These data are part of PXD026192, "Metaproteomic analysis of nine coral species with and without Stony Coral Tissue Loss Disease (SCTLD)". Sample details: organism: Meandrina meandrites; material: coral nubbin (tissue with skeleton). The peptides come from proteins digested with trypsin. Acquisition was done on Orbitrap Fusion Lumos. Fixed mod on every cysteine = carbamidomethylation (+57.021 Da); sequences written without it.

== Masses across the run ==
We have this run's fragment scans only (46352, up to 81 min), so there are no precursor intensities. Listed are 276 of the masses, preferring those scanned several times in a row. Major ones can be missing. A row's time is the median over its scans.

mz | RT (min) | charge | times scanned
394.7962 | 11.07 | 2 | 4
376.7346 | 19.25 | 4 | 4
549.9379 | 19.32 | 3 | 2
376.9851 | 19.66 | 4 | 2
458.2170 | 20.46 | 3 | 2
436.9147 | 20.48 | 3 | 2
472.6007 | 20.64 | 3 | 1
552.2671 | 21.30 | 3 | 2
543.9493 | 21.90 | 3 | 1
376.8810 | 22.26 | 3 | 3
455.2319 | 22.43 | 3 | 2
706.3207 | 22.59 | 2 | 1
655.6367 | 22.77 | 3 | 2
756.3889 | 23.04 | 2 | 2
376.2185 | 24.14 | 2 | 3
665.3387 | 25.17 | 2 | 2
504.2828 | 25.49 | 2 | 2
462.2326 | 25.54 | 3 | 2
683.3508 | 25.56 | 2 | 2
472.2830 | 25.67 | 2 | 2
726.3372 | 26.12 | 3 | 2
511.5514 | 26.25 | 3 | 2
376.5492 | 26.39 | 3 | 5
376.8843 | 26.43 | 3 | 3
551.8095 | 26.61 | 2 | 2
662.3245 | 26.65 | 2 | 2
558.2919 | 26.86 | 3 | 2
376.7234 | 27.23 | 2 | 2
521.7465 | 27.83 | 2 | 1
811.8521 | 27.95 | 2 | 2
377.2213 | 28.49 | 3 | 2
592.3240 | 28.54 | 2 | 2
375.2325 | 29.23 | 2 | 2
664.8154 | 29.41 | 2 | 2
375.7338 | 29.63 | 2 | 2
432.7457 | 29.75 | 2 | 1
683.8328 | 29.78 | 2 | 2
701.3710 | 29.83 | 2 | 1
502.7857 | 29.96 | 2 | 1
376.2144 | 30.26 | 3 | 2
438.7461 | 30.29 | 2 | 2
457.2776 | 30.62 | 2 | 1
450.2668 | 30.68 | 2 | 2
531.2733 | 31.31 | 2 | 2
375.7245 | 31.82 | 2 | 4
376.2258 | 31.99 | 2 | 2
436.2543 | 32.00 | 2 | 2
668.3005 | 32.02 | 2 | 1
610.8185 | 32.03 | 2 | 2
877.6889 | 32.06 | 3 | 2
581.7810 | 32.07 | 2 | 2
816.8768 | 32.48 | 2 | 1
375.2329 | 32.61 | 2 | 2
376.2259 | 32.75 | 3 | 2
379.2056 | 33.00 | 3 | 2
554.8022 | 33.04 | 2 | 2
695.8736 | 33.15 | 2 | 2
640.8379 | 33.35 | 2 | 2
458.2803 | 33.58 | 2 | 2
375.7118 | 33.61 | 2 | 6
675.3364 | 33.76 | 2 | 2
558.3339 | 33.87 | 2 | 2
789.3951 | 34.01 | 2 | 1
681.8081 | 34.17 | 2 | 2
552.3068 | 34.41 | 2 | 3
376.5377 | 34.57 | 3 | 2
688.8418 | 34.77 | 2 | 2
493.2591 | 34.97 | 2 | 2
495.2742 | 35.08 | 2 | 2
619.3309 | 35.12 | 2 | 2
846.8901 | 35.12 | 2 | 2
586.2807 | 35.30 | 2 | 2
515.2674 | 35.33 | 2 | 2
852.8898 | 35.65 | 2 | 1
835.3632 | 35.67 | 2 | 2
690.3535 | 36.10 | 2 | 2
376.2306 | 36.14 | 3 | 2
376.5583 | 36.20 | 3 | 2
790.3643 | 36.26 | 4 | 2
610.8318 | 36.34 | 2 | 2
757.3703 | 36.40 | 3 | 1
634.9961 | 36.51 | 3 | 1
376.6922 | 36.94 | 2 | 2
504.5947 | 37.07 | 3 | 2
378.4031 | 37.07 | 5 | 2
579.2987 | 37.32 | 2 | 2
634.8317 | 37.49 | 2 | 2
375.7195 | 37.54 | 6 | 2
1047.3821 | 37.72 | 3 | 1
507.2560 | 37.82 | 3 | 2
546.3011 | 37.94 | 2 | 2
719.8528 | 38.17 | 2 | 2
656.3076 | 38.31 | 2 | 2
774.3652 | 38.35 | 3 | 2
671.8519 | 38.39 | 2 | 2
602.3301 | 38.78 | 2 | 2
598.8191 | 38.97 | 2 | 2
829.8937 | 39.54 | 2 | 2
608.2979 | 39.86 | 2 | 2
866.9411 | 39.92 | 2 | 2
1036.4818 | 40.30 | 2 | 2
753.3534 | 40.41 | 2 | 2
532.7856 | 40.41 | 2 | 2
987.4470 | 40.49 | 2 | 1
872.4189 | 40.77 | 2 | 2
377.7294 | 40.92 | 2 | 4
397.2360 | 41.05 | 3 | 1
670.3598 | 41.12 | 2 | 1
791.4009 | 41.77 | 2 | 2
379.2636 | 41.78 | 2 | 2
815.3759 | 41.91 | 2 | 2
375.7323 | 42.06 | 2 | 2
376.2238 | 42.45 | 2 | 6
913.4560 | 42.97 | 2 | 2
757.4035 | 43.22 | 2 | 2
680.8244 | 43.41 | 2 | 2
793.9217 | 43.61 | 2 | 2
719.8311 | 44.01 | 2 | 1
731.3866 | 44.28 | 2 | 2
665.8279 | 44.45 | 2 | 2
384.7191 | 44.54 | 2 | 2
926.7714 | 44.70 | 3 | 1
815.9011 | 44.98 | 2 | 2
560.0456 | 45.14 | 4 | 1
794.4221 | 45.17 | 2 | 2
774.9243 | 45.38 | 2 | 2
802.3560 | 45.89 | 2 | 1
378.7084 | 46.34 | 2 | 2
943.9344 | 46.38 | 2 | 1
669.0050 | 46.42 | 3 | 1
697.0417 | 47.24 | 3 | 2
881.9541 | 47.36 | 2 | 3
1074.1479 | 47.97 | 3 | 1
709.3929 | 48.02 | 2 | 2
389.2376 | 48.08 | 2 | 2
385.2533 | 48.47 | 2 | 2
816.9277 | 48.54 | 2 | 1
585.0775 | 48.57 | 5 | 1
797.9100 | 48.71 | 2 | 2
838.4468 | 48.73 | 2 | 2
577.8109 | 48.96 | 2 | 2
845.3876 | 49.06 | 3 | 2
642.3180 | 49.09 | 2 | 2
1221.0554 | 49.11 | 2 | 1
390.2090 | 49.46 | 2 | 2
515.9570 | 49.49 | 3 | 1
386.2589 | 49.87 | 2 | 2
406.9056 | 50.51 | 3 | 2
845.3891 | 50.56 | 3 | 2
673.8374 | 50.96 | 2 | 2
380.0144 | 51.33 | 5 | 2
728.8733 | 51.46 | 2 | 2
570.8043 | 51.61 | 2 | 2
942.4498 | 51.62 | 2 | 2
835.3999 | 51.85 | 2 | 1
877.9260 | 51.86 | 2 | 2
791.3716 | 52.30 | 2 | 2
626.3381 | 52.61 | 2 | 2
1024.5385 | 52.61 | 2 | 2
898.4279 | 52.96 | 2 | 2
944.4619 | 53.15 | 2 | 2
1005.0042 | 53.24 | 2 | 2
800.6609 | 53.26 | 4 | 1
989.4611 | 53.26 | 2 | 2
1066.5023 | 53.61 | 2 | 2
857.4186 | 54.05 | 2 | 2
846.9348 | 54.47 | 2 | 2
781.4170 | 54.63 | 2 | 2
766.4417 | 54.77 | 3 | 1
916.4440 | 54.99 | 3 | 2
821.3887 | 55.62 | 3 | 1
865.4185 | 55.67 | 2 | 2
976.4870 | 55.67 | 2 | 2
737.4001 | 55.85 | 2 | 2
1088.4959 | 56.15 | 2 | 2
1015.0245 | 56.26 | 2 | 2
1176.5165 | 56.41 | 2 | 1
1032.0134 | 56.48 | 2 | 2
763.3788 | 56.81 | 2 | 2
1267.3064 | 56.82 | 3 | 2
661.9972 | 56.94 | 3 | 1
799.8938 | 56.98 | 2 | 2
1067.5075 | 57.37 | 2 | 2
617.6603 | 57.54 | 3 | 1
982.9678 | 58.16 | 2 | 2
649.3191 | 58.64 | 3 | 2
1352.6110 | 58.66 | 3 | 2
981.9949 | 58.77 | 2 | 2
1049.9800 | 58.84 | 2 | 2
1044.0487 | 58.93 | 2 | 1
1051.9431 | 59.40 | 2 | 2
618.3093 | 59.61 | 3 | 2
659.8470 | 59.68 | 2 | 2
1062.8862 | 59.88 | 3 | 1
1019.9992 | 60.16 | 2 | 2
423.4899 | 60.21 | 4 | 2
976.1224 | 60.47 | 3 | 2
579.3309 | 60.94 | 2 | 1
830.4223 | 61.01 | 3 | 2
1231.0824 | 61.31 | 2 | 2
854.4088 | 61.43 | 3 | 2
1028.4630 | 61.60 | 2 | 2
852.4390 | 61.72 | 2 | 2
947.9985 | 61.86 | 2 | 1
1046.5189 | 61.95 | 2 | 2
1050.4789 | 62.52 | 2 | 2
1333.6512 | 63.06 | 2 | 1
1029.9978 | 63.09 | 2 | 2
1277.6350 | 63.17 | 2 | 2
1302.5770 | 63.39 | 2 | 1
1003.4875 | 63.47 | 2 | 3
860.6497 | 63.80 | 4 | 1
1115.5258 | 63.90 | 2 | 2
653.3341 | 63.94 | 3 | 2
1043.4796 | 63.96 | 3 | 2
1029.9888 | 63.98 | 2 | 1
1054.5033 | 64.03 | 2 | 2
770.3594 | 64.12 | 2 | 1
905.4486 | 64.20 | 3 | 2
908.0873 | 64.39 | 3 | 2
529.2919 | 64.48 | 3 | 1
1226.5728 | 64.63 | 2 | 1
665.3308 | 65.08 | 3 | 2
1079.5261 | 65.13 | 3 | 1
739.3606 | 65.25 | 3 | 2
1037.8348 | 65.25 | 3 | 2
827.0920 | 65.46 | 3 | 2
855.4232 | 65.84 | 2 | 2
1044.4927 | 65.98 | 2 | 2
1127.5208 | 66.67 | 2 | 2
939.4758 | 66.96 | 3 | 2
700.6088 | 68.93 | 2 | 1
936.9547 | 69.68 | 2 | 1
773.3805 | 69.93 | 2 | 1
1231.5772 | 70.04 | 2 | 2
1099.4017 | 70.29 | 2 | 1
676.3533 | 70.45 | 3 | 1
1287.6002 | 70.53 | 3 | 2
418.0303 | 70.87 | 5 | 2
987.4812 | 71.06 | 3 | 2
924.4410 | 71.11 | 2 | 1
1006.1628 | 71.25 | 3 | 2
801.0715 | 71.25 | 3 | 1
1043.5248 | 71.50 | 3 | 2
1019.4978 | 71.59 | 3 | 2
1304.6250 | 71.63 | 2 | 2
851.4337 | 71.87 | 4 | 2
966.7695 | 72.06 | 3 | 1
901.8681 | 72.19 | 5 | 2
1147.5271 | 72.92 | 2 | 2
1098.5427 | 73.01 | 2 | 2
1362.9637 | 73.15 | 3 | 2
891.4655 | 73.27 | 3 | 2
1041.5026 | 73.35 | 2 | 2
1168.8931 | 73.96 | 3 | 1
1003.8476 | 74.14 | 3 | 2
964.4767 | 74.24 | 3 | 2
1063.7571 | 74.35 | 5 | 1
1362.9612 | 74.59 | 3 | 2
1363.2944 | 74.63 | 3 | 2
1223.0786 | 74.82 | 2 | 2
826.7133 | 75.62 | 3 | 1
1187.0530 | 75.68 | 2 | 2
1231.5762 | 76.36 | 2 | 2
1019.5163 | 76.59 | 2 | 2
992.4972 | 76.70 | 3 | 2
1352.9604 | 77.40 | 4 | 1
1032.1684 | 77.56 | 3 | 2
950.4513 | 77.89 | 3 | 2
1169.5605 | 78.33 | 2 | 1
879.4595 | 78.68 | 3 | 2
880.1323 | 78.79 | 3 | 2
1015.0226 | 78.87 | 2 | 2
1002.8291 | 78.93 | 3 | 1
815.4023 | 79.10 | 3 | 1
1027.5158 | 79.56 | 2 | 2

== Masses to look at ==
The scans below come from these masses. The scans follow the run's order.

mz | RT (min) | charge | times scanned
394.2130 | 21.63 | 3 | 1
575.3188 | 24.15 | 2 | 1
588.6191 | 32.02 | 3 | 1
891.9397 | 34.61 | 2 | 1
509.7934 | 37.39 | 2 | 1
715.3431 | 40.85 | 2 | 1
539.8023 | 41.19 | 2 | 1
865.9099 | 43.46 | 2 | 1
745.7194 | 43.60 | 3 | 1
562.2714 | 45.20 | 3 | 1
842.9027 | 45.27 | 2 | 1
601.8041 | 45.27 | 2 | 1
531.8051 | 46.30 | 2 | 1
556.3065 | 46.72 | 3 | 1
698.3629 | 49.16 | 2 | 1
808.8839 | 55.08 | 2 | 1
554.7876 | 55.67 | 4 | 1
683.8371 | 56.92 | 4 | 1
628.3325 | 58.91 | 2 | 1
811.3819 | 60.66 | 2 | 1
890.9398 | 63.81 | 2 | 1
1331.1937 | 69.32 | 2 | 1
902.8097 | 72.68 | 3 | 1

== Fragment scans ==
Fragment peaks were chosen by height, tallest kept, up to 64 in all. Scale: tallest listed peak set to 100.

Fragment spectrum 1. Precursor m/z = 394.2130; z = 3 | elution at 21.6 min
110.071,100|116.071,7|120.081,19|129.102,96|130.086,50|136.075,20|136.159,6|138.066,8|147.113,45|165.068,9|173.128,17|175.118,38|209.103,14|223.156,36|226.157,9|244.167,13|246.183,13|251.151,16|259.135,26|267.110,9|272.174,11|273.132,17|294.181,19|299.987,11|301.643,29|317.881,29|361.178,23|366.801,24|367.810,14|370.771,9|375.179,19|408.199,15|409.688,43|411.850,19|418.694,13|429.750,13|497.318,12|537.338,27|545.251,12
Proposed peptides: {"HAQAHGYAVVK": "99%"}
Fragment annotation:
m/z 147.113: y1
m/z 246.183: y2
m/z 173.128: y3^2+
m/z 209.103: b2
m/z 408.199: b4
m/z 273.132: b5^2+
m/z 301.643: b6^2+
m/z 418.694: b8^2+
m/z 129.102: y1-H2O
m/z 130.086: y1-NH3
m/z 409.688: b8-H2O^2+
m/z 110.071: imm. H
m/z 136.075: imm. Y

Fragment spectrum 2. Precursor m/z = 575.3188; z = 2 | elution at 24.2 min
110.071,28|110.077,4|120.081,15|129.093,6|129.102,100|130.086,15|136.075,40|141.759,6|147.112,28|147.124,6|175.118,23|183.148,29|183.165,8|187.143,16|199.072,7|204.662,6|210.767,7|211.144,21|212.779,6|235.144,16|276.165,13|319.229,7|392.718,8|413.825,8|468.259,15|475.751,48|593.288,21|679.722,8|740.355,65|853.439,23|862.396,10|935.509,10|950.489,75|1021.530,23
Proposed peptides: {"KAPLFTSETR": "99%"}
Fragment annotation:
m/z 175.118: y1
m/z 276.165: y2
m/z 593.288: y5
m/z 740.355: y6
m/z 853.439: y7
m/z 950.489: y8
m/z 475.751: y8^2+
m/z 1021.530: y9
m/z 183.148: internal PL-CO
m/z 211.144: internal PL
m/z 120.081: imm. F

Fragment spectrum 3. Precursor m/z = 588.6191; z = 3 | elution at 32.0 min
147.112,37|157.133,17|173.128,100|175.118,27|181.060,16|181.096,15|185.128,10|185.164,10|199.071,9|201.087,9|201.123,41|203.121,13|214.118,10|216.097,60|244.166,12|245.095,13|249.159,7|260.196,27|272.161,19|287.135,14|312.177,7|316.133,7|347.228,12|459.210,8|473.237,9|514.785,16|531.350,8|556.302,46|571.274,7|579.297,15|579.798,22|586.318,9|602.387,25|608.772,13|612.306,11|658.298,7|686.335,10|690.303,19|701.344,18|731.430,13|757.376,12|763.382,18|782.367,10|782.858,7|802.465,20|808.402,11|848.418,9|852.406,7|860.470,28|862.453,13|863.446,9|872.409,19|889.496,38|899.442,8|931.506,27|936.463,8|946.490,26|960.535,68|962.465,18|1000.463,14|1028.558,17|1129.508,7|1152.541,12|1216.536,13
Proposed peptides: {"TVAIYSEQDANLM[+15.9949]HR": "99%"}
Fragment annotation:
m/z 175.118: y1
m/z 312.177: y2
m/z 459.210: y3
m/z 686.335: y5
m/z 757.376: y6
m/z 872.409: y7
m/z 1000.463: y8
m/z 1129.508: y9
m/z 1216.536: y10
m/z 608.772: y10^2+
m/z 690.303: y11^2+
m/z 782.367: y13^2+
m/z 201.123: b2
m/z 272.161: b3
m/z 808.402: y7-CH4SO
m/z 936.463: y8-CH4SO
m/z 1152.541: y10-CH4SO
m/z 173.128: a2
m/z 244.166: a3

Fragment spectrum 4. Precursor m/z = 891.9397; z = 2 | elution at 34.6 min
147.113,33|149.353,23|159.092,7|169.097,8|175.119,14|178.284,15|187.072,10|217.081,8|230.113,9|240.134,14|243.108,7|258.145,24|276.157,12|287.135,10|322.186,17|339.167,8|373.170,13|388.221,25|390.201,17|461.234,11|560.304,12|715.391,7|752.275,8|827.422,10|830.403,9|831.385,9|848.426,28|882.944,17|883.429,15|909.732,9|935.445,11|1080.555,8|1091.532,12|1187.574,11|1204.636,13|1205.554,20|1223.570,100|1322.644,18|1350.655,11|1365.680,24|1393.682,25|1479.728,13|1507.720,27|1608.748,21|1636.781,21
Proposed peptides: {"EGTQYLRPYDVANEK": "99%"}
Fragment annotation:
m/z 147.113: y1
m/z 276.157: y2
m/z 390.201: y3
m/z 461.234: y4
m/z 560.304: y5
m/z 935.445: y8
m/z 1204.636: y10
m/z 827.422: y14^2+
m/z 187.072: b2
m/z 848.426: b7
m/z 1223.570: b10
m/z 1322.644: b11
m/z 1393.682: b12
m/z 1507.720: b13
m/z 1636.781: b14
m/z 258.145: y2-H2O
m/z 373.170: y3-NH3
m/z 1350.655: y11-NH3
m/z 1205.554: b10-H2O
m/z 1365.680: a12
m/z 1479.728: a13
m/z 882.944: p-H2O^2+
m/z 883.429: p-NH3^2+
m/z 230.113: internal TQ
m/z 287.135: internal GTQ

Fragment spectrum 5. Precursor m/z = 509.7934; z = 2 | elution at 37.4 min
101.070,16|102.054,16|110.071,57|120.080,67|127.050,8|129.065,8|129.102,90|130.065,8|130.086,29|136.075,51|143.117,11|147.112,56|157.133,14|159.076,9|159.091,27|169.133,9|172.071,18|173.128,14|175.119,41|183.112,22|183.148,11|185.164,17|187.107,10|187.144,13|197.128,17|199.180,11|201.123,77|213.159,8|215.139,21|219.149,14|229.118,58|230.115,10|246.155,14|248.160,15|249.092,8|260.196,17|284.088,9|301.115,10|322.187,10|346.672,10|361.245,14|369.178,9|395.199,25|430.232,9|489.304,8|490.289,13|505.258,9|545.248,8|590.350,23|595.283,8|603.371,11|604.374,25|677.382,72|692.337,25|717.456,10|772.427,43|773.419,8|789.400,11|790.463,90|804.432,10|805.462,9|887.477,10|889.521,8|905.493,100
Proposed peptides: {"IDLSTQLTK": "99%"}
Fragment annotation:
m/z 147.112: y1
m/z 248.160: y2
m/z 361.245: y3
m/z 489.304: y4
m/z 590.350: y5
m/z 677.382: y6
m/z 790.463: y7
m/z 905.493: y8
m/z 229.118: b2
m/z 129.102: y1-H2O
m/z 130.086: y1-NH3
m/z 887.477: y8-H2O
m/z 201.123: a2
m/z 430.232: internal LSTQ
m/z 101.070: imm. Q

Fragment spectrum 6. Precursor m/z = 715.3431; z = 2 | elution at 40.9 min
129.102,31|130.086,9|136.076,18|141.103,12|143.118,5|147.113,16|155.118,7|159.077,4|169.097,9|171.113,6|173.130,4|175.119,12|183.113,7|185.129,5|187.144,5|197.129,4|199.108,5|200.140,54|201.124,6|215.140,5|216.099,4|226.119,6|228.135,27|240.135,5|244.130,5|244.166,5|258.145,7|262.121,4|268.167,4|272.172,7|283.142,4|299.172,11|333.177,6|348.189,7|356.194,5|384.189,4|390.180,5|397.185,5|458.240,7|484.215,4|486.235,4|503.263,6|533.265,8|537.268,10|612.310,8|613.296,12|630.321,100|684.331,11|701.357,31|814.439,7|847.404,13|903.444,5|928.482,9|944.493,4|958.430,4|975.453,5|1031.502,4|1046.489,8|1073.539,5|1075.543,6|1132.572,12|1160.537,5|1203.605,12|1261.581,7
Proposed peptides: {"APTNAQYFGFGEK": "99%"}
Fragment annotation:
m/z 147.113: y1
m/z 333.177: y3
m/z 537.268: y5
m/z 684.331: y6
m/z 847.404: y7
m/z 975.453: y8
m/z 1046.489: y9
m/z 1160.537: y10
m/z 1261.581: y11
m/z 169.097: b2
m/z 384.189: b4
m/z 129.102: y1-H2O
m/z 130.086: y1-NH3
m/z 258.145: y2-H2O
m/z 958.430: y8-NH3
m/z 141.103: a2
m/z 356.194: a4
m/z 262.121: internal GFG
m/z 136.076: imm. Y

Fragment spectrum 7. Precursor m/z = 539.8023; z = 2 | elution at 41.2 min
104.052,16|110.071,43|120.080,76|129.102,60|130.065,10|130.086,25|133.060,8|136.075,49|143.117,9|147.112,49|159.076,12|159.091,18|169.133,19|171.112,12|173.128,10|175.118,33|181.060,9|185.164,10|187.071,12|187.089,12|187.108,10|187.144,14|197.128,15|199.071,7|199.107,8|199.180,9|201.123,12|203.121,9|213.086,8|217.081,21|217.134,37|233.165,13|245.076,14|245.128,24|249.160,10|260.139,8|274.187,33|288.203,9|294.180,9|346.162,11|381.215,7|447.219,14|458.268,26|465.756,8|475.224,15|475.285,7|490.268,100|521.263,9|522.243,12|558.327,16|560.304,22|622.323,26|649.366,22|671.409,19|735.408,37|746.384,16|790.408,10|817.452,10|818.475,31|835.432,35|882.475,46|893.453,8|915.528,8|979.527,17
Proposed peptides: {"VPFIM[+15.9949]TGGLK": "99%"}
Fragment annotation:
m/z 147.112: y1
m/z 475.285: y5
m/z 622.323: y6
m/z 735.408: y7
m/z 882.475: y8
m/z 979.527: y9
m/z 490.268: y9^2+
m/z 197.128: b2
m/z 129.102: y1-H2O
m/z 130.086: y1-NH3
m/z 558.327: y6-CH4SO
m/z 671.409: y7-CH4SO
m/z 818.475: y8-CH4SO
m/z 915.528: y9-CH4SO
m/z 458.268: y9-CH4SO^2+
m/z 169.133: a2
m/z 104.052: imm. M
m/z 120.080: imm. F

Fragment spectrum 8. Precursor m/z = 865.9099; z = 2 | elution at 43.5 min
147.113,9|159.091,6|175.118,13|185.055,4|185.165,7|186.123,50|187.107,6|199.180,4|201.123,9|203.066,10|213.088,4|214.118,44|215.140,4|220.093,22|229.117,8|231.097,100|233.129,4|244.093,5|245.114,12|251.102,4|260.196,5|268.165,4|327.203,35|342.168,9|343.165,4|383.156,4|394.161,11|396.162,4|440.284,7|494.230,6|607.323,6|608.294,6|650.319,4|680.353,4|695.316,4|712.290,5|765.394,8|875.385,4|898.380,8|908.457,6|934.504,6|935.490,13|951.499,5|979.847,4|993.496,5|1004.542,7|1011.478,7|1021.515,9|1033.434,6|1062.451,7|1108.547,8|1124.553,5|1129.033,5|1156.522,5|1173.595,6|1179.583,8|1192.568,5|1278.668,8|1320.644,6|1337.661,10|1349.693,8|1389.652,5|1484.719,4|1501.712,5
Proposed peptides: {"NVIIWGNHSSTQYPD": "99%"}
Fragment annotation:
m/z 231.097: y2
m/z 394.161: y3
m/z 214.118: b2
m/z 327.203: b3
m/z 440.284: b4
m/z 1021.515: b9
m/z 1108.547: b10
m/z 1337.661: b12
m/z 213.088: y2-H2O
m/z 1192.568: b11-NH3
m/z 1320.644: b12-NH3
m/z 186.123: a2
m/z 396.162: internal GNHS
m/z 159.091: imm. W

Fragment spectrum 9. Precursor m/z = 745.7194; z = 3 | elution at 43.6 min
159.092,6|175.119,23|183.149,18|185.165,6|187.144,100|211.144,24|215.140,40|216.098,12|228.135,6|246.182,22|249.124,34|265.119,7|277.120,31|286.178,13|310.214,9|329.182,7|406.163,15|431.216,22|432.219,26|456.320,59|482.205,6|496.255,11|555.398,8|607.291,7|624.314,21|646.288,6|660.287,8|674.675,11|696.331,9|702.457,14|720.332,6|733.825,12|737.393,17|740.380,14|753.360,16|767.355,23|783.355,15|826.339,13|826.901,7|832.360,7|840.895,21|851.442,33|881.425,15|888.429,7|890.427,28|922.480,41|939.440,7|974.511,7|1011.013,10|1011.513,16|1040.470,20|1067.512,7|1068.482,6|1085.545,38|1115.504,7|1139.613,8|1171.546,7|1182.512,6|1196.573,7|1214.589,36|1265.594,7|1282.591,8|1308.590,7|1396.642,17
Proposed peptides: {"TIAADHSTQDLENHFVPLVK": "99%"}
Fragment annotation:
m/z 246.182: y2
m/z 456.320: y4
m/z 555.398: y5
m/z 702.457: y6
m/z 1011.013: y18^2+
m/z 215.140: b2
m/z 286.178: b3
m/z 696.331: b7
m/z 1040.470: b10
m/z 1282.591: b12
m/z 1396.642: b13
m/z 767.355: b14^2+
m/z 840.895: b15^2+
m/z 890.427: b16^2+
m/z 881.425: b16-H2O^2+
m/z 187.144: a2
m/z 310.214: internal VPL
m/z 1011.513: y18^2+ isotope

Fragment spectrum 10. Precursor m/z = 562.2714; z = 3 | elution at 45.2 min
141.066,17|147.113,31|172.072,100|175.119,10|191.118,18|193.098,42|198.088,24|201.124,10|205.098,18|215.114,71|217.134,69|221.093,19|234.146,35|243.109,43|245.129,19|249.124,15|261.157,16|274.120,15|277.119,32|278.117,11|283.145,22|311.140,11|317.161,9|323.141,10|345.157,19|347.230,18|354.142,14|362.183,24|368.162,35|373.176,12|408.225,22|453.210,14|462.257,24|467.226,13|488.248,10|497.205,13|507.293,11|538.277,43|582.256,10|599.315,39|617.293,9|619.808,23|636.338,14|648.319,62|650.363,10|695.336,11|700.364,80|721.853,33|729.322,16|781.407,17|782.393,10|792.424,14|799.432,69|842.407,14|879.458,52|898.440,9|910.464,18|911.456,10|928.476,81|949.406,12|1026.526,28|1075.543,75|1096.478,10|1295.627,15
Proposed peptides: {"GGGAFGYFEVTHDISK": "99%"}
Fragment annotation:
m/z 147.113: y1
m/z 234.146: y2
m/z 347.230: y3
m/z 462.257: y4
m/z 599.315: y5
m/z 700.364: y6
m/z 799.432: y7
m/z 928.476: y8
m/z 1075.543: y9
m/z 538.277: y9^2+
m/z 619.808: y10^2+
m/z 1295.627: y11
m/z 648.319: y11^2+
m/z 721.853: y12^2+
m/z 172.072: b3
m/z 243.109: b4
m/z 910.464: y8-H2O
m/z 911.456: y8-NH3
m/z 215.114: a4
m/z 193.098: internal GY-CO
m/z 201.124: internal VT
m/z 205.098: internal FG
m/z 221.093: internal GY
m/z 249.124: internal FE-CO
m/z 277.119: internal FE
m/z 283.145: internal YF-CO
m/z 311.140: internal YF
m/z 354.142: internal THD
m/z 368.162: internal FGY
m/z 453.210: internal VTHD
m/z 467.226: internal EVTH
m/z 497.205: internal GYFE

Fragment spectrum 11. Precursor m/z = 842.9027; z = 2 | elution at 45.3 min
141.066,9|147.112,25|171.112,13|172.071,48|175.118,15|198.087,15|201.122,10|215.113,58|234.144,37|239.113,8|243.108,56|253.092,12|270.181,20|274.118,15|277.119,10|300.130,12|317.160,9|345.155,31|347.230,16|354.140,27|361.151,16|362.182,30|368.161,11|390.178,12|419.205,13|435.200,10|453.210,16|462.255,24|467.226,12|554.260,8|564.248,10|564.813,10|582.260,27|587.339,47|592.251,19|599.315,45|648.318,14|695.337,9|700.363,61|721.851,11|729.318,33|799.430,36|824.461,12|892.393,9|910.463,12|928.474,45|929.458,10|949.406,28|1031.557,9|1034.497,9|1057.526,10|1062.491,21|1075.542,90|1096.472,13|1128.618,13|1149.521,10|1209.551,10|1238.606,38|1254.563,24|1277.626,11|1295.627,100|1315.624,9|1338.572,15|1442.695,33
The same neutral mass as scan 10, at another charge and at about the same time. Recurring here: scan 10's y5, y6, y7, y8, y9, y11, y11^2+ and y12^2+.
Proposed peptides: {"GGGAFGYFEVTHDISK": "99%"}
Fragment annotation:
m/z 147.112: y1
m/z 234.144: y2
m/z 347.230: y3
m/z 462.255: y4
m/z 599.315: y5
m/z 700.363: y6
m/z 799.430: y7
m/z 928.474: y8
m/z 1075.542: y9
m/z 1238.606: y10
m/z 1295.627: y11
m/z 648.318: y11^2+
m/z 1442.695: y12
m/z 721.851: y12^2+
m/z 172.071: b3
m/z 243.108: b4
m/z 390.178: b5
m/z 1338.572: b13
m/z 910.463: y8-H2O
m/z 1057.526: y9-H2O
m/z 1277.626: y11-H2O
m/z 592.251: b7-H2O
m/z 215.113: a4
m/z 362.182: a5
m/z 201.122: internal VT
m/z 239.113: internal TH
m/z 253.092: internal HD
m/z 277.119: internal FE
m/z 354.140: internal THD
m/z 368.161: internal FGY
m/z 453.210: internal VTHD
m/z 467.226: internal EVTH

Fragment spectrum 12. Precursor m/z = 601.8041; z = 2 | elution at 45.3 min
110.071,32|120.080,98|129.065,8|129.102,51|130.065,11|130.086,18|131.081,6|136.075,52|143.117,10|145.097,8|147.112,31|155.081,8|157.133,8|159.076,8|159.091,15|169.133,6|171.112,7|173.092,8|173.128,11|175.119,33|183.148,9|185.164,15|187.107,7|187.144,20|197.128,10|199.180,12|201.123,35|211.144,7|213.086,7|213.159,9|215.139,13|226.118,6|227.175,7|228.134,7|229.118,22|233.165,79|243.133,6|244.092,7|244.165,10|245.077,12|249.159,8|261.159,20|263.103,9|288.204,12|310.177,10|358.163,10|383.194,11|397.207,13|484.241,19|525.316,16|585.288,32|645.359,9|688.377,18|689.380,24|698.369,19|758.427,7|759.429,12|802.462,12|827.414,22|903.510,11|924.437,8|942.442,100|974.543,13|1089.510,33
Proposed peptides: {"LFDELTSSYK": "99%"}
Fragment annotation:
m/z 147.112: y1
m/z 310.177: y2
m/z 397.207: y3
m/z 484.241: y4
m/z 585.288: y5
m/z 698.369: y6
m/z 827.414: y7
m/z 942.442: y8
m/z 1089.510: y9
m/z 261.159: b2
m/z 129.102: y1-H2O
m/z 130.086: y1-NH3
m/z 924.437: y8-H2O
m/z 233.165: a2
m/z 187.144: internal LT-CO
m/z 197.128: internal LT-H2O
m/z 215.139: internal LT
m/z 243.133: internal EL
m/z 245.077: internal DE
m/z 263.103: internal FD
m/z 358.163: internal DEL
m/z 120.080: imm. F
m/z 136.075: imm. Y

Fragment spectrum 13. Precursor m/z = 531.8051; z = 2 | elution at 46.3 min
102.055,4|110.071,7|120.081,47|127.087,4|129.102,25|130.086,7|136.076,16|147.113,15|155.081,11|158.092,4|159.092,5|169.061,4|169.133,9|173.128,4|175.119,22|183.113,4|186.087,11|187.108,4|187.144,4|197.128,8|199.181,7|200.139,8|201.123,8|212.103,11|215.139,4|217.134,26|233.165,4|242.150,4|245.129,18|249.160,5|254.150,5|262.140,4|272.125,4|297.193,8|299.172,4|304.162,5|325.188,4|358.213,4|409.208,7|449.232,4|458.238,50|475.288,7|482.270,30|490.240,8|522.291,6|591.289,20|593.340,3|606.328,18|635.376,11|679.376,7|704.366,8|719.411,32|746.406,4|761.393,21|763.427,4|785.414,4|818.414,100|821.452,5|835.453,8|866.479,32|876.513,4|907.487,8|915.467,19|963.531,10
Against scan 7, the neutral mass is about 15.99 Da lighter. The peaks in common include scan 7's b2, y1 and y5. Shifted by that mass, divided by the ion's charge: that scan's y6 to 606.328, y7 to 719.411, y8 to 866.479, y9 to 963.531, y9^2+ to 482.270.
Proposed peptides: {"VPFIMTGGLK": "99%"}
Fragment annotation:
m/z 147.113: y1
m/z 475.288: y5
m/z 606.328: y6
m/z 719.411: y7
m/z 866.479: y8
m/z 963.531: y9
m/z 482.270: y9^2+
m/z 197.128: b2
m/z 129.102: y1-H2O
m/z 130.086: y1-NH3
m/z 169.133: a2
m/z 358.213: internal PFI
m/z 120.081: imm. F

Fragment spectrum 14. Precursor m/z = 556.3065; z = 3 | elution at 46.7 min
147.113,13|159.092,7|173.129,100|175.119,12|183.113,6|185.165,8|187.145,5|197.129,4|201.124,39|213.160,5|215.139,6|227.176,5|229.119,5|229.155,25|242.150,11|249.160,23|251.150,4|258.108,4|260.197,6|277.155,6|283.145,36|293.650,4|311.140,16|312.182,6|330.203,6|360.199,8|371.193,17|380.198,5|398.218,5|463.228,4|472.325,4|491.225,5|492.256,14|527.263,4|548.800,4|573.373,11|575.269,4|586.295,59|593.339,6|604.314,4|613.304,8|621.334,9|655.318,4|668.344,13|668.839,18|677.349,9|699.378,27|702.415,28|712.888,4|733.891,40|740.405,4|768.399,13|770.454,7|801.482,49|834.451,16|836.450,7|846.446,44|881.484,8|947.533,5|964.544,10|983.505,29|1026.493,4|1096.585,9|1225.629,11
Proposed peptides: {"TVIQELHFLPEQGR": "90%"}
Fragment annotation:
m/z 175.119: y1
m/z 360.199: y3
m/z 586.295: y5
m/z 293.650: y5^2+
m/z 699.378: y6
m/z 846.446: y7
m/z 983.505: y8
m/z 492.256: y8^2+
m/z 1096.585: y9
m/z 548.800: y9^2+
m/z 1225.629: y10
m/z 677.349: y11^2+
m/z 733.891: y12^2+
m/z 201.124: b2
m/z 604.314: y10-H2O^2+
m/z 668.344: y11-H2O^2+
m/z 668.839: y11-NH3^2+
m/z 183.113: b2-H2O
m/z 173.129: a2
m/z 185.165: internal VI-CO
m/z 213.160: internal VI
m/z 242.150: internal IQ
m/z 251.150: internal LH
m/z 258.108: internal QE
m/z 371.193: internal IQE
m/z 398.218: internal LHF
m/z 527.263: internal ELHF

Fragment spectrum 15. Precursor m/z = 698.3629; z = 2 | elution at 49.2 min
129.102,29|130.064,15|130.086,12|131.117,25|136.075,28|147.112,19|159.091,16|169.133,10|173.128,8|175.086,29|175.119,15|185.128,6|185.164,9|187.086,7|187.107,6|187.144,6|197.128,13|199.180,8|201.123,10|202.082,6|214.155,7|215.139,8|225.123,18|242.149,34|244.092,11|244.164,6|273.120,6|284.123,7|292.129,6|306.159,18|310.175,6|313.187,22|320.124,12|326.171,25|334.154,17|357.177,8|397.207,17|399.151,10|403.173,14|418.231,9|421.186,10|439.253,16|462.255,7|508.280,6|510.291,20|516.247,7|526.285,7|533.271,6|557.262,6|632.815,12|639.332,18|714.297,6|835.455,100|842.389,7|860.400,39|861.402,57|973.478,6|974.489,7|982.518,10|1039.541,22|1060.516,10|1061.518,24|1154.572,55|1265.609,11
Proposed peptides: {"LQDGFPVELSYK": "99%"}
Fragment annotation:
m/z 147.112: y1
m/z 310.175: y2
m/z 397.207: y3
m/z 510.291: y4
m/z 639.332: y5
m/z 835.455: y7
m/z 418.231: y7^2+
m/z 982.518: y8
m/z 1039.541: y9
m/z 1154.572: y10
m/z 242.149: b2
m/z 357.177: b3
m/z 129.102: y1-H2O
m/z 130.086: y1-NH3
m/z 1265.609: y11-NH3
m/z 632.815: y11-H2O^2+
m/z 225.123: b2-NH3
m/z 214.155: a2
m/z 169.133: internal PV-CO
m/z 173.128: internal LS-CO
m/z 197.128: internal PV
m/z 201.123: internal LS
m/z 244.092: internal QD
m/z 320.124: internal DGF
m/z 326.171: internal PVE
m/z 439.253: internal PVEL
m/z 526.285: internal PVELS
m/z 136.075: imm. Y

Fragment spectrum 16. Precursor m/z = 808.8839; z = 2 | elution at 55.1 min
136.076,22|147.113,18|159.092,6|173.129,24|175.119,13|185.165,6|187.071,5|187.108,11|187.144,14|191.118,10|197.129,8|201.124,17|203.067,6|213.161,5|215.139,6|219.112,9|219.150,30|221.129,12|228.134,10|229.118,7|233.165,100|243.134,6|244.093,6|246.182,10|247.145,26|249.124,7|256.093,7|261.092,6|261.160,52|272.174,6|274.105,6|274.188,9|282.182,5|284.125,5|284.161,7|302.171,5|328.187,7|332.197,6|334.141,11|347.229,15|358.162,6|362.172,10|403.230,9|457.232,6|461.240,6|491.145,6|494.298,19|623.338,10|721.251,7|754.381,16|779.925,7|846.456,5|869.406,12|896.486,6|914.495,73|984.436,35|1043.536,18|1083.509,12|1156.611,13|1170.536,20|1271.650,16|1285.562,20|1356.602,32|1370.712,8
Proposed peptides: {"LFADSVDDMEFTVK": "99%"}
Fragment annotation:
m/z 147.113: y1
m/z 246.182: y2
m/z 347.229: y3
m/z 494.298: y4
m/z 623.338: y5
m/z 754.381: y6
m/z 869.406: y7
m/z 984.436: y8
m/z 1083.509: y9
m/z 1170.536: y10
m/z 1285.562: y11
m/z 1356.602: y12
m/z 261.160: b2
m/z 332.197: b3
m/z 233.165: a2
m/z 173.129: internal TV-CO
m/z 187.071: internal AD
m/z 187.108: internal SV
m/z 191.118: internal FA-CO
m/z 201.124: internal TV
m/z 203.067: internal DS
m/z 219.112: internal FA
m/z 221.129: internal FT-CO
m/z 249.124: internal FT
m/z 256.093: internal ADS-H2O
m/z 261.092: internal ME
m/z 274.105: internal ADS
m/z 334.141: internal FAD
m/z 491.145: internal DDME

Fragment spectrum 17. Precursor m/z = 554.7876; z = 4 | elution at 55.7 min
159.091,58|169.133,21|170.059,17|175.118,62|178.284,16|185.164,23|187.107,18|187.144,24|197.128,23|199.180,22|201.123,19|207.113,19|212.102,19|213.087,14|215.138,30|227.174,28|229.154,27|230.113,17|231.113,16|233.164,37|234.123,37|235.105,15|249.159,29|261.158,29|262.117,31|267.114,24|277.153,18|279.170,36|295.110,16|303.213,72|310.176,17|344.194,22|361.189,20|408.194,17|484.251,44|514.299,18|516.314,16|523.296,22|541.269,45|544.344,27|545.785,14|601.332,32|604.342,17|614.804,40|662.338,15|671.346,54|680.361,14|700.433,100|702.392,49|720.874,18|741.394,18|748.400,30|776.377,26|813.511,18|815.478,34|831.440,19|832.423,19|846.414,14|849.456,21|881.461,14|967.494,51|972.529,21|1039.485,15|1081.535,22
Proposed peptides: {"NFVTQWVIFNPEHSVN[+0.9840]KR": "95%"}
Fragment annotation:
m/z 175.118: y1
m/z 303.213: y2
m/z 604.342: y5
m/z 741.394: y6
m/z 967.494: y8
m/z 484.251: y8^2+
m/z 1081.535: y9
m/z 541.269: y9^2+
m/z 614.804: y10^2+
m/z 671.346: y11^2+
m/z 720.874: y12^2+
m/z 262.117: b2
m/z 361.189: b3
m/z 776.377: b6
m/z 662.338: y11-H2O^2+
m/z 234.123: a2
m/z 159.091: imm. W

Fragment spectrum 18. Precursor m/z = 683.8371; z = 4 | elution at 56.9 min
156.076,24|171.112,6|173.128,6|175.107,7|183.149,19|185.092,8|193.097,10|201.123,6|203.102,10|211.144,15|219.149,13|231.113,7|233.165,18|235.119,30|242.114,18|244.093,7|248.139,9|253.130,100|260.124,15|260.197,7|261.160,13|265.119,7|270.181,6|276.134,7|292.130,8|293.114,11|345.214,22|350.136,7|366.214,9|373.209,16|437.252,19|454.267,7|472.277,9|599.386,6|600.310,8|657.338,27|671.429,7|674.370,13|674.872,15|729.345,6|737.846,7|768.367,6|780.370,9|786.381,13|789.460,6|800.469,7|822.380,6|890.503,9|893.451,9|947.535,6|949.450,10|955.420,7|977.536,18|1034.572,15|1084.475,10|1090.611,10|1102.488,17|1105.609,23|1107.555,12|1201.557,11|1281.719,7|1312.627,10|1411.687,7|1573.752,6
Proposed peptides: {"TTGIVFDSGDGVSHTVPIYEGYALPH": "99%"}
Fragment annotation:
m/z 156.076: y1
m/z 253.130: y2
m/z 366.214: y3
m/z 437.252: y4
m/z 600.310: y5
m/z 657.338: y6
m/z 786.381: y7
m/z 949.450: y8
m/z 203.102: b2
m/z 260.124: b3
m/z 373.209: b4
m/z 472.277: b5
m/z 737.846: b15^2+
m/z 1573.752: b16
m/z 235.119: y2-H2O
m/z 768.367: y7-H2O
m/z 185.092: b2-H2O
m/z 242.114: b3-H2O
m/z 454.267: b5-H2O
m/z 175.107: a2
m/z 345.214: a4
m/z 270.181: internal GIV
m/z 292.130: internal GYA
m/z 350.136: internal FDS

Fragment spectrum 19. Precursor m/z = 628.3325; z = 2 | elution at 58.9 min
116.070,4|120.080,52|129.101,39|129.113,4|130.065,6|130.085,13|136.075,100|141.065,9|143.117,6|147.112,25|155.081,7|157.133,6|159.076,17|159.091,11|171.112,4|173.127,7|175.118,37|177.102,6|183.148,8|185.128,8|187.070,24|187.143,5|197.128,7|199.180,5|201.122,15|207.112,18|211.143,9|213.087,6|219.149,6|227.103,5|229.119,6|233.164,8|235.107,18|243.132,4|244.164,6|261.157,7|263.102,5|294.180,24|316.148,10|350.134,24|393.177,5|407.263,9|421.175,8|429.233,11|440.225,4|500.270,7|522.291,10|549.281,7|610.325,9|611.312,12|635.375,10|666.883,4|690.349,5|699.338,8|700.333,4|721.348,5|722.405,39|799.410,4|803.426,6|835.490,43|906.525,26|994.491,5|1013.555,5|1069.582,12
Proposed peptides: {"GEYALSLDIFK": "99%"}
Fragment annotation:
m/z 147.112: y1
m/z 294.180: y2
m/z 407.263: y3
m/z 522.291: y4
m/z 635.375: y5
m/z 722.405: y6
m/z 835.490: y7
m/z 906.525: y8
m/z 1069.582: y9
m/z 187.070: b2
m/z 350.134: b3
m/z 421.175: b4
m/z 129.101: y1-H2O
m/z 130.085: y1-NH3
m/z 159.076: a2
m/z 393.177: a4
m/z 157.133: internal AL-CO
m/z 173.127: internal LS-CO
m/z 185.128: internal AL
m/z 201.122: internal LS
m/z 207.112: internal YA-CO
m/z 229.119: internal LD
m/z 233.164: internal IF-CO
m/z 235.107: internal YA
m/z 261.157: internal IF
m/z 316.148: internal SLD
m/z 429.233: internal LSLD
m/z 120.080: imm. F
m/z 136.075: imm. Y

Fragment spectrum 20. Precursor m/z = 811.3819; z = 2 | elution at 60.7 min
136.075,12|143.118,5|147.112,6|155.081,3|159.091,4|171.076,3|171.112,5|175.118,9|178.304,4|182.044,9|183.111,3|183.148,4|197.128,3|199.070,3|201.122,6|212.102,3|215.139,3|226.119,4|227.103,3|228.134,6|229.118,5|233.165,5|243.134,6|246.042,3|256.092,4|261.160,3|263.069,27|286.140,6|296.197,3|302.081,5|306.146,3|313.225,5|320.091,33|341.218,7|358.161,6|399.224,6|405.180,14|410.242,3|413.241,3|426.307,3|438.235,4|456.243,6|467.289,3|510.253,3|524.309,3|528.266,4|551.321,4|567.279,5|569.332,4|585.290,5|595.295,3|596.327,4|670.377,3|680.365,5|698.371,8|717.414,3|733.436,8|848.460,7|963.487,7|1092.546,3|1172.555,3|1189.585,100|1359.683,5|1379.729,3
Proposed peptides: {"DM[+15.9949]GIPEDDINALFR": "99%"}
Fragment annotation:
m/z 175.118: y1
m/z 733.436: y6
m/z 848.460: y7
m/z 963.487: y8
m/z 1189.585: y10
m/z 595.295: y10^2+
m/z 1359.683: y12
m/z 263.069: b2
m/z 320.091: b3
m/z 1172.555: y10-NH3
m/z 199.070: b2-CH4SO
m/z 256.092: b3-CH4SO
m/z 302.081: b3-H2O
m/z 143.118: internal GI-CO
m/z 171.112: internal GI
m/z 201.122: internal DI-CO
m/z 227.103: internal PE
m/z 228.134: internal IN
m/z 229.118: internal DI
m/z 233.165: internal LF-CO
m/z 261.160: internal LF

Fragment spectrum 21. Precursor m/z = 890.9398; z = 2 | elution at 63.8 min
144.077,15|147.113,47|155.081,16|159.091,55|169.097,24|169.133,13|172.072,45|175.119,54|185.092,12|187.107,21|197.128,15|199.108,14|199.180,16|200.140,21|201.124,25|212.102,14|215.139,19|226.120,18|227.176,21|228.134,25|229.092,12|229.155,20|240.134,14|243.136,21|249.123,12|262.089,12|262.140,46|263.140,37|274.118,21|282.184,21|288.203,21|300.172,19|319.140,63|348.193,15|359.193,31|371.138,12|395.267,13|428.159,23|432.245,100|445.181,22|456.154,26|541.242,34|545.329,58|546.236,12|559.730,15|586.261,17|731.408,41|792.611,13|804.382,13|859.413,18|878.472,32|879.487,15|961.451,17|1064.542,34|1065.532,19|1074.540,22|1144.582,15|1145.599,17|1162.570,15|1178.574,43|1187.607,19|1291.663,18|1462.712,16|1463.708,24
Proposed peptides: {"NGFGNLNGEFWLGLDK": "99%"}
Fragment annotation:
m/z 147.113: y1
m/z 262.140: y2
m/z 432.245: y4
m/z 545.329: y5
m/z 731.408: y6
m/z 878.472: y7
m/z 1064.542: y9
m/z 1178.574: y10
m/z 1291.663: y11
m/z 172.072: b2
m/z 319.140: b3
m/z 586.261: b6-NH3
m/z 144.077: a2
m/z 200.140: internal NL-CO
m/z 228.134: internal NL
m/z 300.172: internal WL
m/z 159.091: imm. W

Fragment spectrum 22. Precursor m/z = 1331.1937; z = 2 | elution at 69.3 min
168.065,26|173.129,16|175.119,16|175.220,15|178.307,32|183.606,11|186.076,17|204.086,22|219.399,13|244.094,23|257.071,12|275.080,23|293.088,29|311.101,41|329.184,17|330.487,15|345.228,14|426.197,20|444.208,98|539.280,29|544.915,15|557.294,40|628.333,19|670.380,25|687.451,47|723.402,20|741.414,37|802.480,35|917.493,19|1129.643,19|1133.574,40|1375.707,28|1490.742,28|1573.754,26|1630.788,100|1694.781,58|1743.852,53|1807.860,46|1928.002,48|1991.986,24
Proposed peptides: {"SLQDIIAILGM[+15.9949]DELSEDDKLTVAR": "99%"}
Fragment annotation:
m/z 175.119: y1
m/z 345.228: y3
m/z 687.451: y6
m/z 802.480: y7
m/z 917.493: y8
m/z 1133.574: y10
m/z 1375.707: y12
m/z 1490.742: y13
m/z 1694.781: y15
m/z 1807.860: y16
m/z 1991.986: y18
m/z 329.184: b3
m/z 444.208: b4
m/z 557.294: b5
m/z 670.380: b6
m/z 741.414: b7
m/z 1630.788: y15-CH4SO
m/z 1928.002: y18-CH4SO
m/z 426.197: b4-H2O
m/z 539.280: b5-H2O
m/z 723.402: b7-H2O
m/z 173.129: a2
m/z 244.094: internal QD

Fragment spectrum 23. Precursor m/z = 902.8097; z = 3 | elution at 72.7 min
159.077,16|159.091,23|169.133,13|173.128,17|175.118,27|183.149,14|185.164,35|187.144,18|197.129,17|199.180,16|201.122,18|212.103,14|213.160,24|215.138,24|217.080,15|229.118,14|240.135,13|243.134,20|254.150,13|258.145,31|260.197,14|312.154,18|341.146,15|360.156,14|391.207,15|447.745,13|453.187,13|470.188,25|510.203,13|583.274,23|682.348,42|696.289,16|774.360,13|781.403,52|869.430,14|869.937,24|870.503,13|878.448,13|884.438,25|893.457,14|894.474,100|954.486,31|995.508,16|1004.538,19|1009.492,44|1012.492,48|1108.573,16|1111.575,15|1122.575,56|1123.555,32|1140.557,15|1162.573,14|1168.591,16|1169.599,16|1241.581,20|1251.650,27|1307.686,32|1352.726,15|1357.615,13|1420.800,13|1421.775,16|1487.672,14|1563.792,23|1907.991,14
Proposed peptides: {"VGTLDTLVGLSDDLGKLDGFVESVTR": "90%"}
Fragment annotation:
m/z 175.118: y1
m/z 894.474: y8
m/z 447.745: y8^2+
m/z 1009.492: y9
m/z 1122.575: y10
m/z 1307.686: y12
m/z 1420.800: y13
m/z 869.430: y16^2+
m/z 1907.991: y18
m/z 954.486: y18^2+
m/z 1168.591: y22^2+
m/z 258.145: b3
m/z 995.508: y19-NH3^2+
m/z 240.135: b3-H2O
m/z 869.937: y16^2+ isotope

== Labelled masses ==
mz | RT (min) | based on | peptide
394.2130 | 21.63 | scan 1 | HAQAHGYAVVK
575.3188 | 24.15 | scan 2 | KAPLFTSETR
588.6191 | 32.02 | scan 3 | TVAIYSEQDANLM[+15.9949]HR
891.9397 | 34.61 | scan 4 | EGTQYLRPYDVANEK
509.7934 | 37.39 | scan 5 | IDLSTQLTK
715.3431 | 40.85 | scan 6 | APTNAQYFGFGEK
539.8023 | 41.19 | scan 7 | VPFIM[+15.9949]TGGLK
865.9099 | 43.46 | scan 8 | NVIIWGNHSSTQYPD
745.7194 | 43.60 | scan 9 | TIAADHSTQDLENHFVPLVK
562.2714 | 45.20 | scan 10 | GGGAFGYFEVTHDISK
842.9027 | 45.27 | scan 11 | GGGAFGYFEVTHDISK
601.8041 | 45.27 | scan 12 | LFDELTSSYK
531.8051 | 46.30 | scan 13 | VPFIMTGGLK
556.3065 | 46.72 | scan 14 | TVIQELHFLPEQGR
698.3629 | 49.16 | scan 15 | LQDGFPVELSYK
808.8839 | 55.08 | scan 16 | LFADSVDDMEFTVK
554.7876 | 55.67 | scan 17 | NFVTQWVIFNPEHSVN[+0.9840]KR
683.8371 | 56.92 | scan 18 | TTGIVFDSGDGVSHTVPIYEGYALPH
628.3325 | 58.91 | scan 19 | GEYALSLDIFK
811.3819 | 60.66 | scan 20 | DM[+15.9949]GIPEDDINALFR
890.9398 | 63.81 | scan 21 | NGFGNLNGEFWLGLDK
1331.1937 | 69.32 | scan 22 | SLQDIIAILGM[+15.9949]DELSEDDKLTVAR
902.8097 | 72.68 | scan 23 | VGTLDTLVGLSDDLGKLDGFVESVTR